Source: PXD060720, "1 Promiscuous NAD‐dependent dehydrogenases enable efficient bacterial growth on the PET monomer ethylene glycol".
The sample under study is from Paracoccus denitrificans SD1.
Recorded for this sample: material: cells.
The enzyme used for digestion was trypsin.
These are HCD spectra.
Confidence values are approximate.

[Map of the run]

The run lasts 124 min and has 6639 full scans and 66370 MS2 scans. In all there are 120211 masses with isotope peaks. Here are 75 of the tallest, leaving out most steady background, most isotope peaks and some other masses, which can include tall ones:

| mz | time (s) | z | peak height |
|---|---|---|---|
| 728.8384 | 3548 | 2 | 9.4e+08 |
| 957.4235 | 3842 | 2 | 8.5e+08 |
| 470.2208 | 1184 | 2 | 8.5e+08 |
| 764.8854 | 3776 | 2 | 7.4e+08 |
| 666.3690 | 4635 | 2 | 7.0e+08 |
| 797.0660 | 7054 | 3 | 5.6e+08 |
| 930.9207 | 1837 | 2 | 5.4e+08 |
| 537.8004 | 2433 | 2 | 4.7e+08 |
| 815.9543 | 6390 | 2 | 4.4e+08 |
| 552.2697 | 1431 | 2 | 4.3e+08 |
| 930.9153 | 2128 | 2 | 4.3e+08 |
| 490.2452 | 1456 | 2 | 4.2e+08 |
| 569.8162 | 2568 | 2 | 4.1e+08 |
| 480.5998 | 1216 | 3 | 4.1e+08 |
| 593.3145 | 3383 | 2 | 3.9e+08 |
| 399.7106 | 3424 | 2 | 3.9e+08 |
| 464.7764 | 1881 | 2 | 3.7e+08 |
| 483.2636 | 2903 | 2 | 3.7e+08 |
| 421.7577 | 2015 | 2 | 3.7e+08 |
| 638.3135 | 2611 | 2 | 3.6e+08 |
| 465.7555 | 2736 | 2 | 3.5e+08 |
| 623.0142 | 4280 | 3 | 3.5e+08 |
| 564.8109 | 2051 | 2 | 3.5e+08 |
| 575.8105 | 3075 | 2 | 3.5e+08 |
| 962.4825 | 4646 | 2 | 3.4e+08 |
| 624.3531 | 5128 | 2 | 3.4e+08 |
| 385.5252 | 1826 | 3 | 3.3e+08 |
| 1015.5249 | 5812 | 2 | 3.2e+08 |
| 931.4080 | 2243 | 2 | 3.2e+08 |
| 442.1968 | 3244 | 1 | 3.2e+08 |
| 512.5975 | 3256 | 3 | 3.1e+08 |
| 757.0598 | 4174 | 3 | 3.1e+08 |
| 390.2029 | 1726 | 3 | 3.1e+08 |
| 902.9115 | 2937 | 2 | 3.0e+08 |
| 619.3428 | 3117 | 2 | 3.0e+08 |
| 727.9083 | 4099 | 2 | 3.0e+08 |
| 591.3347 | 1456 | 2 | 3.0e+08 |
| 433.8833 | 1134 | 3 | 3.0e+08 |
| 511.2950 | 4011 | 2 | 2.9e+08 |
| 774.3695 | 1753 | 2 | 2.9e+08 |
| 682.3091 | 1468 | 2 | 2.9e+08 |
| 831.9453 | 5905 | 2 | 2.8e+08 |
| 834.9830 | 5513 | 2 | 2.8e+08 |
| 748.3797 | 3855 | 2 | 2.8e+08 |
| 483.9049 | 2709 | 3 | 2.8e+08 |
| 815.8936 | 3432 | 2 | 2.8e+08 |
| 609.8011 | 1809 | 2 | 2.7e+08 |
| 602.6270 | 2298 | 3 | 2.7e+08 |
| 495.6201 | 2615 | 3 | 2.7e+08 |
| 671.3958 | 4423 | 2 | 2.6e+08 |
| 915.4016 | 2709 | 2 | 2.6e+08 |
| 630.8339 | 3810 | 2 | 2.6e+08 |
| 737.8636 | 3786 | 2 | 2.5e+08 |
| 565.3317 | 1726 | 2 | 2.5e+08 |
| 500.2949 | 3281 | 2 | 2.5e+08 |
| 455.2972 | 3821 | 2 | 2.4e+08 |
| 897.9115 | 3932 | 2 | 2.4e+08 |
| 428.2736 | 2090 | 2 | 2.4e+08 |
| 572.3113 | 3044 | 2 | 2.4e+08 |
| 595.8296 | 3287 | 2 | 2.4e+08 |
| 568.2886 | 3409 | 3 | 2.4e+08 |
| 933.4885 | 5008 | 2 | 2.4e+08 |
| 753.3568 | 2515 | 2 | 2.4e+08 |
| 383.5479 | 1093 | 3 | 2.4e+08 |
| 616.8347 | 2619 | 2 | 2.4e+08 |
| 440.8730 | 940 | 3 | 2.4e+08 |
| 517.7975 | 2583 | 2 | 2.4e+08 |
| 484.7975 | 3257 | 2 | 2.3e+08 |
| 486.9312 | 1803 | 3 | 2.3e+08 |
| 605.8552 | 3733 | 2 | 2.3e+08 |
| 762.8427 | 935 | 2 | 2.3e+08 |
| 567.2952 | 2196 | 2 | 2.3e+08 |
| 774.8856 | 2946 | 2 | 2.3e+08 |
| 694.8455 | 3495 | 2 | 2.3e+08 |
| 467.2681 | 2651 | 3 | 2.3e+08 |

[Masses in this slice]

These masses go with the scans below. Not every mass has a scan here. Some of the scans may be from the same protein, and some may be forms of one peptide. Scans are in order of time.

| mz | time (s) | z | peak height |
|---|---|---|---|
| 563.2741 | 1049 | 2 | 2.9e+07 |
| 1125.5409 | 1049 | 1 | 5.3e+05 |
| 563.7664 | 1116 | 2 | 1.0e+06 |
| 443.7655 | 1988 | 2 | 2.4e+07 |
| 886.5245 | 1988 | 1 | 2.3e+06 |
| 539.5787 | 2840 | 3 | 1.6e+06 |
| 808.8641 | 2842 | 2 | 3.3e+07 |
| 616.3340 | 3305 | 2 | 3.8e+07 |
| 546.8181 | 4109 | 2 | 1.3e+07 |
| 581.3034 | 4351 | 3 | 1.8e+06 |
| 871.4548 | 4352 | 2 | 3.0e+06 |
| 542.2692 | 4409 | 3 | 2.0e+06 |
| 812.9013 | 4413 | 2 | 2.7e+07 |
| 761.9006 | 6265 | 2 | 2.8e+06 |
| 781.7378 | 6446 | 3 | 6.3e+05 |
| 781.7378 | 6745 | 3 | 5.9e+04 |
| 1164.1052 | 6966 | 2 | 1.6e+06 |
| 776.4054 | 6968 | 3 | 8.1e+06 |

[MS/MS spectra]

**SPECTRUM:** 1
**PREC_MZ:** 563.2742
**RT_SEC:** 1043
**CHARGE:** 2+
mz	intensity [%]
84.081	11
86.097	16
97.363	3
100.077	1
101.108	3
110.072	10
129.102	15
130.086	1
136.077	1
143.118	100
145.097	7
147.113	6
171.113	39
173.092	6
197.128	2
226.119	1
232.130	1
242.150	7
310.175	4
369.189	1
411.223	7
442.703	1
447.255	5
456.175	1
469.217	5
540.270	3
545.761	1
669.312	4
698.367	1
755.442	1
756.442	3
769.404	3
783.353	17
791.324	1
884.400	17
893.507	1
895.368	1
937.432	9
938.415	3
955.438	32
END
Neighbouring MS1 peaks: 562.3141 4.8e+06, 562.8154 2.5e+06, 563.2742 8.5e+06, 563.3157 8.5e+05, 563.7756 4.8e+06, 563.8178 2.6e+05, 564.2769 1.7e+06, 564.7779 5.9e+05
Peak labels:
m/z 147.113: y1
m/z 310.175: y2
m/z 411.223: y3
m/z 540.270: y4
m/z 669.312: y5
m/z 783.353: y6
m/z 884.400: y7
m/z 442.703: y7 2+
m/z 955.438: y8
m/z 171.113: b2
m/z 242.150: b3
m/z 129.102: y1-H2O
m/z 130.086: y1-NH3
m/z 937.432: y8-H2O
m/z 938.415: y8-NH3
m/z 469.217: y8-H2O 2+
m/z 143.118: a2
m/z 145.097: int AT-CO
m/z 173.092: int AT
m/z 84.081: imm(K-NH3)
m/z 86.097: imm(L/I)
m/z 101.108: imm(K)
m/z 136.077: imm(Y)
Call: GIATNEETYK
ID confidence: 99%
Source protein: 3-hydroxyacyl-CoA dehydrogenase (Pden_2552, A1B545)

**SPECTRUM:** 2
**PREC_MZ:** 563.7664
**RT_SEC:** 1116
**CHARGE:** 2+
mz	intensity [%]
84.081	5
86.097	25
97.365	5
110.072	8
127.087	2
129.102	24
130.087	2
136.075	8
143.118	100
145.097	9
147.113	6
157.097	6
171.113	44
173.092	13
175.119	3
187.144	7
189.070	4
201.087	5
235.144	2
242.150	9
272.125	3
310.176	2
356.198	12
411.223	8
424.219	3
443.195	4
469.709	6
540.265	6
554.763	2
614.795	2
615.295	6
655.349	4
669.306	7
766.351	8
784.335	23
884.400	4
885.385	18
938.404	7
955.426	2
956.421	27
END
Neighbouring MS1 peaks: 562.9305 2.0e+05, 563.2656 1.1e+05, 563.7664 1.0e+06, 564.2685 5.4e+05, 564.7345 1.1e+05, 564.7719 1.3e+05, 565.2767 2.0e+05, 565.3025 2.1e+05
Relative to scan 1, the neutral mass is about 0.98 Da heavier. Shared peaks include scan 1's b2, b3, y1, y2, y3, y4 and y5. Moved by the same mass, divided by the ion's charge: scan 1's y6 to 784.335, y7 to 885.385, y7 2+ to 443.195, y8 to 956.421.
Peak labels:
m/z 147.113: y1
m/z 310.176: y2
m/z 411.223: y3
m/z 540.265: y4
m/z 669.306: y5
m/z 784.335: y6
m/z 885.385: y7
m/z 443.195: y7 2+
m/z 956.421: y8
m/z 171.113: b2
m/z 242.150: b3
m/z 129.102: y1-H2O
m/z 130.087: y1-NH3
m/z 938.404: y8-H2O
m/z 469.709: y8-H2O 2+
m/z 143.118: a2
m/z 554.763: p-H2O 2+
m/z 145.097: int AT-CO
m/z 173.092: int AT
m/z 84.081: imm(K-NH3)
m/z 86.097: imm(L/I)
m/z 136.075: imm(Y)
Call: GIATN[Deamidated]EETYK
ID confidence: 99%
Source protein: 3-hydroxyacyl-CoA dehydrogenase (Pden_2552, A1B545)

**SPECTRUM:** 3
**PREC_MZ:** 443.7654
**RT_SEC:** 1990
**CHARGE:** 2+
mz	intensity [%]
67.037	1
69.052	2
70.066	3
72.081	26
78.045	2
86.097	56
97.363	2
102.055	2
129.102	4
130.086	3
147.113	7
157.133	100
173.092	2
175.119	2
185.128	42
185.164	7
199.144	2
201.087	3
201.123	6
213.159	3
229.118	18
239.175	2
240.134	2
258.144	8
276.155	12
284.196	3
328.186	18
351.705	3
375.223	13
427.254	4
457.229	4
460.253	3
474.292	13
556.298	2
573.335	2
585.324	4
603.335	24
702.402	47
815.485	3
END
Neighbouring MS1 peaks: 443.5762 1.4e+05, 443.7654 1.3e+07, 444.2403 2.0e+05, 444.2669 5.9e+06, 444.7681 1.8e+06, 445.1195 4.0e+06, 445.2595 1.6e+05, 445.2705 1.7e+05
Peak labels:
m/z 147.113: y1
m/z 276.155: y2
m/z 375.223: y3
m/z 474.292: y4
m/z 603.335: y5
m/z 702.402: y6
m/z 351.705: y6 2+
m/z 815.485: y7
m/z 185.128: b2
m/z 284.196: b3
m/z 129.102: y1-H2O
m/z 130.086: y1-NH3
m/z 258.144: y2-H2O
m/z 585.324: y5-H2O
m/z 157.133: a2
m/z 185.164: int LV-CO
m/z 199.144: int VV
m/z 201.123: int VE-CO
m/z 213.159: int LV
m/z 229.118: int VE
m/z 328.186: int VEV
m/z 427.254: int VEVV
m/z 457.229: int EVVE
m/z 72.081: imm(V)
m/z 86.097: imm(L/I)
m/z 102.055: imm(E)
Call: ALVEVVEK
ID confidence: 99%
Source protein: 3-hydroxyacyl-CoA dehydrogenase (Pden_2552, A1B545)

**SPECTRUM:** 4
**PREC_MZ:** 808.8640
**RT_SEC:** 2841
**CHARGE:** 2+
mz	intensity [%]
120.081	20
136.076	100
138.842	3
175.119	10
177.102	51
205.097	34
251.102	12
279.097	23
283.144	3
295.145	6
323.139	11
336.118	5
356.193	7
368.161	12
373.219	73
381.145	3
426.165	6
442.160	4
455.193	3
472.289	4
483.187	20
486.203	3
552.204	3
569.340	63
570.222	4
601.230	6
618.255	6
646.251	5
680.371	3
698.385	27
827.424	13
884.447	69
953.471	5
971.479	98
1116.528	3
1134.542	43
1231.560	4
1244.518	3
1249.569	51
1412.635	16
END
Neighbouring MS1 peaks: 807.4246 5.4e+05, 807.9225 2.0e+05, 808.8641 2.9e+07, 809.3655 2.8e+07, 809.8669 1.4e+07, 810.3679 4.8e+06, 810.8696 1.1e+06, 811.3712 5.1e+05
Peak labels:
m/z 175.119: y1
m/z 373.219: y3
m/z 472.289: y4
m/z 569.340: y5
m/z 698.385: y6
m/z 827.424: y7
m/z 884.447: y8
m/z 971.479: y9
m/z 1134.542: y10
m/z 1249.569: y11
m/z 1412.635: y12
m/z 205.097: b2
m/z 368.161: b3
m/z 483.187: b4
m/z 646.251: b5
m/z 1244.518: b11
m/z 356.193: y3-NH3
m/z 680.371: y6-H2O
m/z 953.471: y9-H2O
m/z 1116.528: y10-H2O
m/z 1231.560: y11-H2O
m/z 177.102: a2
m/z 455.193: a4
m/z 618.255: a5
m/z 251.102: int YS
m/z 279.097: int YD
m/z 426.165: int FYD
m/z 442.160: int YDY
m/z 120.081: imm(F)
m/z 136.076: imm(Y)
Call: GFYDYSGEEPVPTR
ID confidence: 99%
Source protein: 3-hydroxyacyl-CoA dehydrogenase (Pden_2552, A1B545)

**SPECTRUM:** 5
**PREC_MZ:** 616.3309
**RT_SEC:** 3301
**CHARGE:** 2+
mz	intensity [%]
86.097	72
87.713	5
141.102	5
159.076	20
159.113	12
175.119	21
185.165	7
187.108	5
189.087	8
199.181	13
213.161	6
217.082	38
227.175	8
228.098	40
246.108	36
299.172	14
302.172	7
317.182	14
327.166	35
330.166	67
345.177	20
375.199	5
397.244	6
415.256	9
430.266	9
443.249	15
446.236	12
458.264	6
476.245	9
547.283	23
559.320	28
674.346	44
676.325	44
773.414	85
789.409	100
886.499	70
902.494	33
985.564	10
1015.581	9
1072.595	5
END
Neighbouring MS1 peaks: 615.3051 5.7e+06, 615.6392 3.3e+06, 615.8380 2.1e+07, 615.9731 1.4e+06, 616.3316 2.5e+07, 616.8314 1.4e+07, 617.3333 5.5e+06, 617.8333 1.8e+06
Peak labels:
m/z 175.119: y1
m/z 476.245: y4
m/z 547.283: y5
m/z 676.325: y6
m/z 789.409: y7
m/z 902.494: y8
m/z 1015.581: y9
m/z 217.082: b2
m/z 330.166: b3
m/z 443.249: b4
m/z 189.087: a2
m/z 302.172: a3
m/z 415.256: a4
m/z 199.181: int LI-CO
m/z 227.175: int LI
m/z 86.097: imm(L/I)
Call: TDLIIEAATER
ID confidence: 99%
Source protein: 3-hydroxyacyl-CoA dehydrogenase (Pden_2552, A1B545)

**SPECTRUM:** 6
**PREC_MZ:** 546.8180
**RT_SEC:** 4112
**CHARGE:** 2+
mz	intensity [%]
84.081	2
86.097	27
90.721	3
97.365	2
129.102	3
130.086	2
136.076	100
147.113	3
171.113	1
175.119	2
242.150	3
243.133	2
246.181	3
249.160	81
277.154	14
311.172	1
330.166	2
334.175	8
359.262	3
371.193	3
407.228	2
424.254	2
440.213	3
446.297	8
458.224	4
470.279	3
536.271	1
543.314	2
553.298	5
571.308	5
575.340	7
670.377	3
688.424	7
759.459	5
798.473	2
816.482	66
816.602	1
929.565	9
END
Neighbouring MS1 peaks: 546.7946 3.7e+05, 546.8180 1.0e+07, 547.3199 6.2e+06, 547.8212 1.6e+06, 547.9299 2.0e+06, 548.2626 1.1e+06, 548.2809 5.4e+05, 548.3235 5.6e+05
Peak labels: no assignments
Call: unidentified

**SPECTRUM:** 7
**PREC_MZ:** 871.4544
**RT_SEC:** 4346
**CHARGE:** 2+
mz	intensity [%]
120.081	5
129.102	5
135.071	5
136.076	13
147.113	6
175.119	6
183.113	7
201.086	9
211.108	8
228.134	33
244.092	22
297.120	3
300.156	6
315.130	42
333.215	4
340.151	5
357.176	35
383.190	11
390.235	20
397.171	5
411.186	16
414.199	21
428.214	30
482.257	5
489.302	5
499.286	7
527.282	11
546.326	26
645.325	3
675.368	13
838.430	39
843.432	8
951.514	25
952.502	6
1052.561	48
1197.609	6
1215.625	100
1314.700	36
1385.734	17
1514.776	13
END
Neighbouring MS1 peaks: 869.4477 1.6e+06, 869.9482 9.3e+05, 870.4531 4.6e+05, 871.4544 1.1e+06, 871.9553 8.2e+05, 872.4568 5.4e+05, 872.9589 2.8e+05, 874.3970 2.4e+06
Peak labels:
m/z 147.113: y1
m/z 333.215: y3
m/z 390.235: y4
m/z 489.302: y5
m/z 546.326: y6
m/z 675.368: y7
m/z 838.430: y8
m/z 951.514: y9
m/z 1052.561: y10
m/z 1215.625: y11
m/z 1314.700: y12
m/z 1385.734: y13
m/z 1514.776: y14
m/z 228.134: b2
m/z 357.176: b3
m/z 428.214: b4
m/z 527.282: b5
m/z 129.102: y1-H2O
m/z 1197.609: y11-H2O
m/z 211.108: b2-NH3
m/z 340.151: b3-NH3
m/z 411.186: b4-NH3
m/z 499.286: a5
m/z 201.086: int EA
m/z 244.092: int NE
m/z 297.120: int NEA-H2O
m/z 300.156: int EAV
m/z 315.130: int NEA
m/z 414.199: int NEAV
m/z 136.076: imm(Y)
Call: INEAVYTLYEGVGSVK
ID confidence: 99%
Source protein: 3-hydroxyacyl-CoA dehydrogenase (Pden_2552, A1B545)

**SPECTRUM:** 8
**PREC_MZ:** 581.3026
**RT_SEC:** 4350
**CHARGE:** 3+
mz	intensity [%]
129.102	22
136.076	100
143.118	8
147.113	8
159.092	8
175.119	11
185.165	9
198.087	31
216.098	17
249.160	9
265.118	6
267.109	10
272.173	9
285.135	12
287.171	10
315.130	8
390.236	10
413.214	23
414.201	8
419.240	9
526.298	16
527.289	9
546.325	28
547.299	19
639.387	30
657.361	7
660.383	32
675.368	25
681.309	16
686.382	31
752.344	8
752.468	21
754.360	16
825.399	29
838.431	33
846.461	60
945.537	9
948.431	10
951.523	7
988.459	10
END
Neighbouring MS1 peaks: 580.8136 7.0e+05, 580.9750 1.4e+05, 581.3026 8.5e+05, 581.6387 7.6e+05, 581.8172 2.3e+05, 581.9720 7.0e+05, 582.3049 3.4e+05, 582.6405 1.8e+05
The same neutral mass as scan 7, at another charge and at about the same time. Shared peaks include that scan's y1, y4, y6, y7, y8 and y9.
Peak labels:
m/z 147.113: y1
m/z 390.236: y4
m/z 546.325: y6
m/z 675.368: y7
m/z 838.431: y8
m/z 951.523: y9
m/z 129.102: y1-H2O
m/z 657.361: y7-H2O
m/z 315.130: int NEA
m/z 414.201: int NEAV
m/z 136.076: imm(Y)
Call: INEAVYTLYEGVGSVK
ID confidence: 90%
Source protein: 3-hydroxyacyl-CoA dehydrogenase (Pden_2552, A1B545)

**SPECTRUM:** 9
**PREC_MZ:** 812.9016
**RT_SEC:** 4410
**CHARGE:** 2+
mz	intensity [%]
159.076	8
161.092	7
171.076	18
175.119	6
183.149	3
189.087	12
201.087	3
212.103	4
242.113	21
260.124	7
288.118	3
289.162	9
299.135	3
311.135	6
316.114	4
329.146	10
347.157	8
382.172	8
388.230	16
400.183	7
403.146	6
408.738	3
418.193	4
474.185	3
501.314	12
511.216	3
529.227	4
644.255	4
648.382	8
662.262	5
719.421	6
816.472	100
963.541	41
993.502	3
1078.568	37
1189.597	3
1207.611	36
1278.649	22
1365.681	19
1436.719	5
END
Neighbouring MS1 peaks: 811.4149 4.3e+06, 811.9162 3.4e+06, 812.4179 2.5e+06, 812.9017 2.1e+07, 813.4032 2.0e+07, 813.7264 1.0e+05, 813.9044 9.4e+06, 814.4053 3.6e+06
Peak labels:
m/z 175.119: y1
m/z 289.162: y2
m/z 388.230: y3
m/z 501.314: y4
m/z 648.382: y5
m/z 719.421: y6
m/z 816.472: y7
m/z 408.738: y7 2+
m/z 963.541: y8
m/z 1078.568: y9
m/z 1207.611: y10
m/z 1278.649: y11
m/z 1365.681: y12
m/z 1436.719: y13
m/z 189.087: b2
m/z 260.124: b3
m/z 347.157: b4
m/z 418.193: b5
m/z 662.262: b7
m/z 1189.597: y10-H2O
m/z 171.076: b2-H2O
m/z 242.113: b3-H2O
m/z 329.146: b4-H2O
m/z 400.183: b5-H2O
m/z 529.227: b6-H2O
m/z 644.255: b7-H2O
m/z 161.092: a2
m/z 159.076: int SA
m/z 201.087: int AE
m/z 288.118: int SAE
m/z 316.114: int AED
m/z 403.146: int SAED
Call: TSASAEDFPAFIVNR
ID confidence: 99%
Source protein: 3-hydroxyacyl-CoA dehydrogenase (Pden_2552, A1B545)

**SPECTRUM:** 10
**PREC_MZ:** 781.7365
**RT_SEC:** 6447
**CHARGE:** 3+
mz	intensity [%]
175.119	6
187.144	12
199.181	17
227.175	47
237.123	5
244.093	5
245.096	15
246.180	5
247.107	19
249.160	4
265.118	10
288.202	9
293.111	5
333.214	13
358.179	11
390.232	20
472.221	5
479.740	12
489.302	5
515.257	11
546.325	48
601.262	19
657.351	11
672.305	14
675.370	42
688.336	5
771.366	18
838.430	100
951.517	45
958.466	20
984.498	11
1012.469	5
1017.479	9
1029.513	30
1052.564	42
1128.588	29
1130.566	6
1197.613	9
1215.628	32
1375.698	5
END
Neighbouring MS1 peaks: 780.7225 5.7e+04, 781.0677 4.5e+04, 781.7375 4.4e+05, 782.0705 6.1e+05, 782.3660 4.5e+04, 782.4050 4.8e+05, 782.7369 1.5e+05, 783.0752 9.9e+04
Compared with scan 7, this peptide measures about 601.29 Da heavier. Recurring here: scan 7's y4, y5, y6, y7, y8, y9, y10 and y11. Shifted by that mass: scan 7's b3 to 958.466 (b8 here), b4 to 1029.513 (b9 here), b5 to 1128.588 (b10 here).
Peak labels:
m/z 246.180: y2
m/z 333.214: y3
m/z 390.232: y4
m/z 489.302: y5
m/z 546.325: y6
m/z 675.370: y7
m/z 838.430: y8
m/z 951.517: y9
m/z 1052.564: y10
m/z 1215.628: y11
m/z 227.175: b2
m/z 958.466: b8
m/z 1029.513: b9
m/z 1128.588: b10
m/z 657.351: y7-H2O
m/z 1197.613: y11-H2O
m/z 984.498: y18-H2O 2+
m/z 199.181: a2
m/z 237.123: int YT-CO
m/z 244.093: int NE
m/z 245.096: int PM[Oxidation]
m/z 247.107: int YT-H2O
m/z 265.118: int YT
m/z 293.111: int YE
m/z 358.179: int PM[Oxidation]I
m/z 472.221: int PM[Oxidation]IN
m/z 601.262: int PM[Oxidation]INE
m/z 672.305: int PM[Oxidation]INEA
Call: ILMPM[Oxidation]INEAVYTLYEGVGSVK
ID confidence: 75%
Competing matches: ILM[Oxidation]PMINEAVYTLYEGVGSVK [20%]
Same sequence; the site is what is uncertain.
Source protein: 3-hydroxyacyl-CoA dehydrogenase (Pden_2552, A1B545)

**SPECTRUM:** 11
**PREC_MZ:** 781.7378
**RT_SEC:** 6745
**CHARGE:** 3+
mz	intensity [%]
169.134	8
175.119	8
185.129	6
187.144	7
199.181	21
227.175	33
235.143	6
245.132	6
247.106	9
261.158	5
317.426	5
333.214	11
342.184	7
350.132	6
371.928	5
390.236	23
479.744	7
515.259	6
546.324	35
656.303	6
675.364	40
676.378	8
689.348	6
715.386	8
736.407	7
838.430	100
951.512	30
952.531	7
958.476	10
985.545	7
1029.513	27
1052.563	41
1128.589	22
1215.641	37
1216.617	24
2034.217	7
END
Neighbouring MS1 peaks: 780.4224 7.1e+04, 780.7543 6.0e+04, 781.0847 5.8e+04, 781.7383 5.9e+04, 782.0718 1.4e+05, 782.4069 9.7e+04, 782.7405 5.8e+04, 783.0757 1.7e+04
Relative to scan 7, this peptide measures about 601.30 Da heavier. Recurring here: scan 7's y3, y4, y6, y7, y8, y9, y10 and y11. Shifted by that mass: scan 7's b3 to 958.476 (b8 here), b4 to 1029.513 (b9 here), b5 to 1128.589 (b10 here).
Peak labels:
m/z 333.214: y3
m/z 390.236: y4
m/z 546.324: y6
m/z 675.364: y7
m/z 838.430: y8
m/z 951.512: y9
m/z 1052.563: y10
m/z 1215.641: y11
m/z 227.175: b2
m/z 715.386: b6
m/z 958.476: b8
m/z 1029.513: b9
m/z 1128.589: b10
m/z 199.181: a2
m/z 245.132: int LM
m/z 342.184: int LMP
Call: ILMPM[Oxidation]INEAVYTLYEGVGSVK
ID confidence: 60%
Competing matches: ILM[Oxidation]PMINEAVYTLYEGVGSVK [40%]
Same sequence; the site is what is uncertain.
Source protein: 3-hydroxyacyl-CoA dehydrogenase (Pden_2552, A1B545)

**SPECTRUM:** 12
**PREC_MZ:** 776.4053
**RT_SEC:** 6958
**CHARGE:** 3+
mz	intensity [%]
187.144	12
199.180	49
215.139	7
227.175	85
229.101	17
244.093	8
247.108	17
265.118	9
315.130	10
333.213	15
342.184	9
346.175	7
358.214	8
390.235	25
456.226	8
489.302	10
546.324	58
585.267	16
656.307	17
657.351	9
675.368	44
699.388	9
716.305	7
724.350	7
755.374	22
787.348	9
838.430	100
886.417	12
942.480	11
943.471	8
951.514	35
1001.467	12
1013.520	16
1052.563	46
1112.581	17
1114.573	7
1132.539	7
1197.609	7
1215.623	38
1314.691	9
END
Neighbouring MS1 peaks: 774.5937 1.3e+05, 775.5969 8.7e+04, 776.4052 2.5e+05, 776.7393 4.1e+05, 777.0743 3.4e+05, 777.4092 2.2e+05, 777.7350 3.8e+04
Relative to scan 7, this peptide measures about 585.30 Da heavier. The peaks in common include scan 7's y5, y6, y7, y8, y9, y10, y11 and y12. Shifted by that mass: that scan's b3 to 942.480 (b8 here), b4 to 1013.520 (b9 here), b5 to 1112.581 (b10 here).
Peak labels:
m/z 333.213: y3
m/z 390.235: y4
m/z 489.302: y5
m/z 546.324: y6
m/z 675.368: y7
m/z 838.430: y8
m/z 951.514: y9
m/z 1052.563: y10
m/z 1215.623: y11
m/z 1314.691: y12
m/z 227.175: b2
m/z 358.214: b3
m/z 699.388: b6
m/z 942.480: b8
m/z 1013.520: b9
m/z 1112.581: b10
m/z 657.351: y7-H2O
m/z 1197.609: y11-H2O
m/z 199.180: a2
m/z 187.144: int TL-CO
m/z 215.139: int TL
m/z 229.101: int MP
m/z 244.093: int NE
m/z 247.108: int YT-H2O
m/z 265.118: int YT
m/z 315.130: int NEA
m/z 342.184: int LMP
m/z 456.226: int PMIN
m/z 585.267: int PMINE
m/z 656.307: int PMINEA
Call: ILMPMINEAVYTLYEGVGSVK
ID confidence: 99%
Source protein: 3-hydroxyacyl-CoA dehydrogenase (Pden_2552, A1B545)

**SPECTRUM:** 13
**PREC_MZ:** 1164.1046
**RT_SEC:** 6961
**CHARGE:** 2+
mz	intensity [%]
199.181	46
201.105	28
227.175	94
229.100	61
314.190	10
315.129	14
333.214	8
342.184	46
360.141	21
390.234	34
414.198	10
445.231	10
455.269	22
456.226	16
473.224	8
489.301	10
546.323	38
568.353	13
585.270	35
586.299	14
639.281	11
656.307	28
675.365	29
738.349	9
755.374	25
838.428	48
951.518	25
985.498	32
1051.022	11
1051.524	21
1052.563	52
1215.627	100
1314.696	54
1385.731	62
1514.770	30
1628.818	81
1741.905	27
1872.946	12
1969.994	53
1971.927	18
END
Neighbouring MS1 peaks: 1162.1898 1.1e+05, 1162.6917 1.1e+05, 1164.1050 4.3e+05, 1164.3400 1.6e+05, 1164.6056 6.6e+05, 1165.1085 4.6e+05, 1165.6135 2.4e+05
The same neutral mass as scan 12, in a different charge state and at about the same time. Shared peaks include that scan's y5, y6, y7, y8, y9, y10, y11 and y12.
Peak labels:
m/z 333.214: y3
m/z 390.234: y4
m/z 489.301: y5
m/z 546.323: y6
m/z 675.365: y7
m/z 838.428: y8
m/z 951.518: y9
m/z 1052.563: y10
m/z 1215.627: y11
m/z 1314.696: y12
m/z 1385.731: y13
m/z 1514.770: y14
m/z 1628.818: y15
m/z 1741.905: y16
m/z 1872.946: y17
m/z 1969.994: y18
m/z 985.498: y18 2+
m/z 1051.022: y19 2+
m/z 227.175: b2
m/z 455.269: b4
m/z 199.181: a2
m/z 201.105: int MP-CO
m/z 229.100: int MP
m/z 315.129: int NEA
m/z 342.184: int LMP
m/z 360.141: int MPM
m/z 414.198: int NEAV
m/z 456.226: int PMIN
m/z 473.224: int LMPM
m/z 585.270: int PMINE
m/z 656.307: int PMINEA
m/z 1051.524: y19 2+ isotope
Call: ILMPMINEAVYTLYEGVGSVK
ID confidence: 99%
Source protein: 3-hydroxyacyl-CoA dehydrogenase (Pden_2552, A1B545)

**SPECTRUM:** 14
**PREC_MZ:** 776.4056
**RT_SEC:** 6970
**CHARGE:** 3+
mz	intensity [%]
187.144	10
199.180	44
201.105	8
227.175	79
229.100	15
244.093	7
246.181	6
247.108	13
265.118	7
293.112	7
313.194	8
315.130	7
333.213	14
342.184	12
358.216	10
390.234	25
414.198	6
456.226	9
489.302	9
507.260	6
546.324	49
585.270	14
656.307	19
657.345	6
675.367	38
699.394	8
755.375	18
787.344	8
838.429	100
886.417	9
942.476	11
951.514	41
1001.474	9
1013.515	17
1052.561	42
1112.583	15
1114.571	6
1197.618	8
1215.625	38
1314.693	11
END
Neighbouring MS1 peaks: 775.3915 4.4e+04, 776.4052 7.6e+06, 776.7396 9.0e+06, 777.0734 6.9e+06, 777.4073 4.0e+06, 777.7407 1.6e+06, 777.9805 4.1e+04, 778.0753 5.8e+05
Same neutral mass as scan 13, at another charge and at about the same time. Shared peaks include that scan's y5, y6, y7, y8, y9, y10, y11 and y12.
Peak labels:
m/z 246.181: y2
m/z 333.213: y3
m/z 390.234: y4
m/z 489.302: y5
m/z 546.324: y6
m/z 675.367: y7
m/z 838.429: y8
m/z 951.514: y9
m/z 1052.561: y10
m/z 1215.625: y11
m/z 1314.693: y12
m/z 227.175: b2
m/z 358.216: b3
m/z 699.394: b6
m/z 942.476: b8
m/z 1013.515: b9
m/z 1112.583: b10
m/z 1197.618: y11-H2O
m/z 199.180: a2
m/z 201.105: int MP-CO
m/z 229.100: int MP
m/z 244.093: int NE
m/z 247.108: int YT-H2O
m/z 265.118: int YT
m/z 293.112: int YE
m/z 315.130: int NEA
m/z 342.184: int LMP
m/z 414.198: int NEAV
m/z 456.226: int PMIN
m/z 585.270: int PMINE
m/z 656.307: int PMINEA
Call: ILMPMINEAVYTLYEGVGSVK
ID confidence: 99%
Source protein: 3-hydroxyacyl-CoA dehydrogenase (Pden_2552, A1B545)

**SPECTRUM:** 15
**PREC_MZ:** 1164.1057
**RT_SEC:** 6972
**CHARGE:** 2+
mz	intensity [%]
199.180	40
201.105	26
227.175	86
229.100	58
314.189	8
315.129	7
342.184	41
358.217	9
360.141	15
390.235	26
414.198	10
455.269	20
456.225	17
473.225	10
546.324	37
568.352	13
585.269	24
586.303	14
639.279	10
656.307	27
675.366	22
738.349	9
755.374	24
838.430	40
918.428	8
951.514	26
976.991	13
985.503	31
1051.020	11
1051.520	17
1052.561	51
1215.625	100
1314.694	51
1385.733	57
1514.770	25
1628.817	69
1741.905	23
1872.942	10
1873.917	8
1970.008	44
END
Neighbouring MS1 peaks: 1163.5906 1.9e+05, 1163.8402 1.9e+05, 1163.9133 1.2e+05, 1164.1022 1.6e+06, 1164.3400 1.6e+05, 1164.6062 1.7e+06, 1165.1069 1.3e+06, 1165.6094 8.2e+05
Same neutral mass as scan 14, at another charge and at about the same time. Shared peaks include that scan's y4, y6, y7, y8, y9, y10, y11 and y12.
Peak labels:
m/z 390.235: y4
m/z 546.324: y6
m/z 675.366: y7
m/z 838.430: y8
m/z 951.514: y9
m/z 1052.561: y10
m/z 1215.625: y11
m/z 1314.694: y12
m/z 1385.733: y13
m/z 1514.770: y14
m/z 1628.817: y15
m/z 1741.905: y16
m/z 1872.942: y17
m/z 1970.008: y18
m/z 985.503: y18 2+
m/z 1051.020: y19 2+
m/z 227.175: b2
m/z 358.217: b3
m/z 455.269: b4
m/z 976.991: y18-NH3 2+
m/z 199.180: a2
m/z 201.105: int MP-CO
m/z 229.100: int MP
m/z 315.129: int NEA
m/z 342.184: int LMP
m/z 360.141: int MPM
m/z 414.198: int NEAV
m/z 456.225: int PMIN
m/z 473.225: int LMPM
m/z 585.269: int PMINE
m/z 656.307: int PMINEA
m/z 1051.520: y19 2+ isotope
Call: ILMPMINEAVYTLYEGVGSVK
ID confidence: 99%
Source protein: 3-hydroxyacyl-CoA dehydrogenase (Pden_2552, A1B545)

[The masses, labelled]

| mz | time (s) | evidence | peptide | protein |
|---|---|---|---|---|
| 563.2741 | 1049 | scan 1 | GIATNEETYK | 3-hydroxyacyl-CoA dehydrogenase (A1B545) |
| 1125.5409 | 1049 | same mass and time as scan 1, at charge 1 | GIATNEETYK | 3-hydroxyacyl-CoA dehydrogenase (A1B545) |
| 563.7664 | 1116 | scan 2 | GIATN[Deamidated]EETYK | 3-hydroxyacyl-CoA dehydrogenase (A1B545) |
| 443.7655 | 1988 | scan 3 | ALVEVVEK | 3-hydroxyacyl-CoA dehydrogenase (A1B545) |
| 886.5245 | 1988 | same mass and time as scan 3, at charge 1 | ALVEVVEK | 3-hydroxyacyl-CoA dehydrogenase (A1B545) |
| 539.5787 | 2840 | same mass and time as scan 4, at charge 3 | GFYDYSGEEPVPTR | 3-hydroxyacyl-CoA dehydrogenase (A1B545) |
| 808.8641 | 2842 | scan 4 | GFYDYSGEEPVPTR | 3-hydroxyacyl-CoA dehydrogenase (A1B545) |
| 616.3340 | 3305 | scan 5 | TDLIIEAATER | 3-hydroxyacyl-CoA dehydrogenase (A1B545) |
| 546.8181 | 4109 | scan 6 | no label | - |
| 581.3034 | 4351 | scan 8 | INEAVYTLYEGVGSVK | 3-hydroxyacyl-CoA dehydrogenase (A1B545) |
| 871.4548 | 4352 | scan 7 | INEAVYTLYEGVGSVK | 3-hydroxyacyl-CoA dehydrogenase (A1B545) |
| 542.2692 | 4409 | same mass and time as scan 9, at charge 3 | TSASAEDFPAFIVNR | 3-hydroxyacyl-CoA dehydrogenase (A1B545) |
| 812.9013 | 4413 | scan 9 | TSASAEDFPAFIVNR | 3-hydroxyacyl-CoA dehydrogenase (A1B545) |
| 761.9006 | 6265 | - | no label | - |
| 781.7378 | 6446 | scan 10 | ILMPM[Oxidation]INEAVYTLYEGVGSVK (site uncertain) | 3-hydroxyacyl-CoA dehydrogenase (A1B545) |
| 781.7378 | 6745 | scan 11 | ILMPM[Oxidation]INEAVYTLYEGVGSVK (site uncertain) | 3-hydroxyacyl-CoA dehydrogenase (A1B545) |
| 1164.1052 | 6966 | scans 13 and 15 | ILMPMINEAVYTLYEGVGSVK | 3-hydroxyacyl-CoA dehydrogenase (A1B545) |
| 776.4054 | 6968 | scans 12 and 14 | ILMPMINEAVYTLYEGVGSVK | 3-hydroxyacyl-CoA dehydrogenase (A1B545) |

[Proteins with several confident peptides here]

- Scans 1, 2, 3, 4, 5, 7, 8, 9, 10, 11, 12, 13, 14 and 15: 7 peptides of 3-hydroxyacyl-CoA dehydrogenase (Pden_2552, A1B545). These scans cover residues 83-93, 156-173, 177-212 and 278-291 of its 291 residues.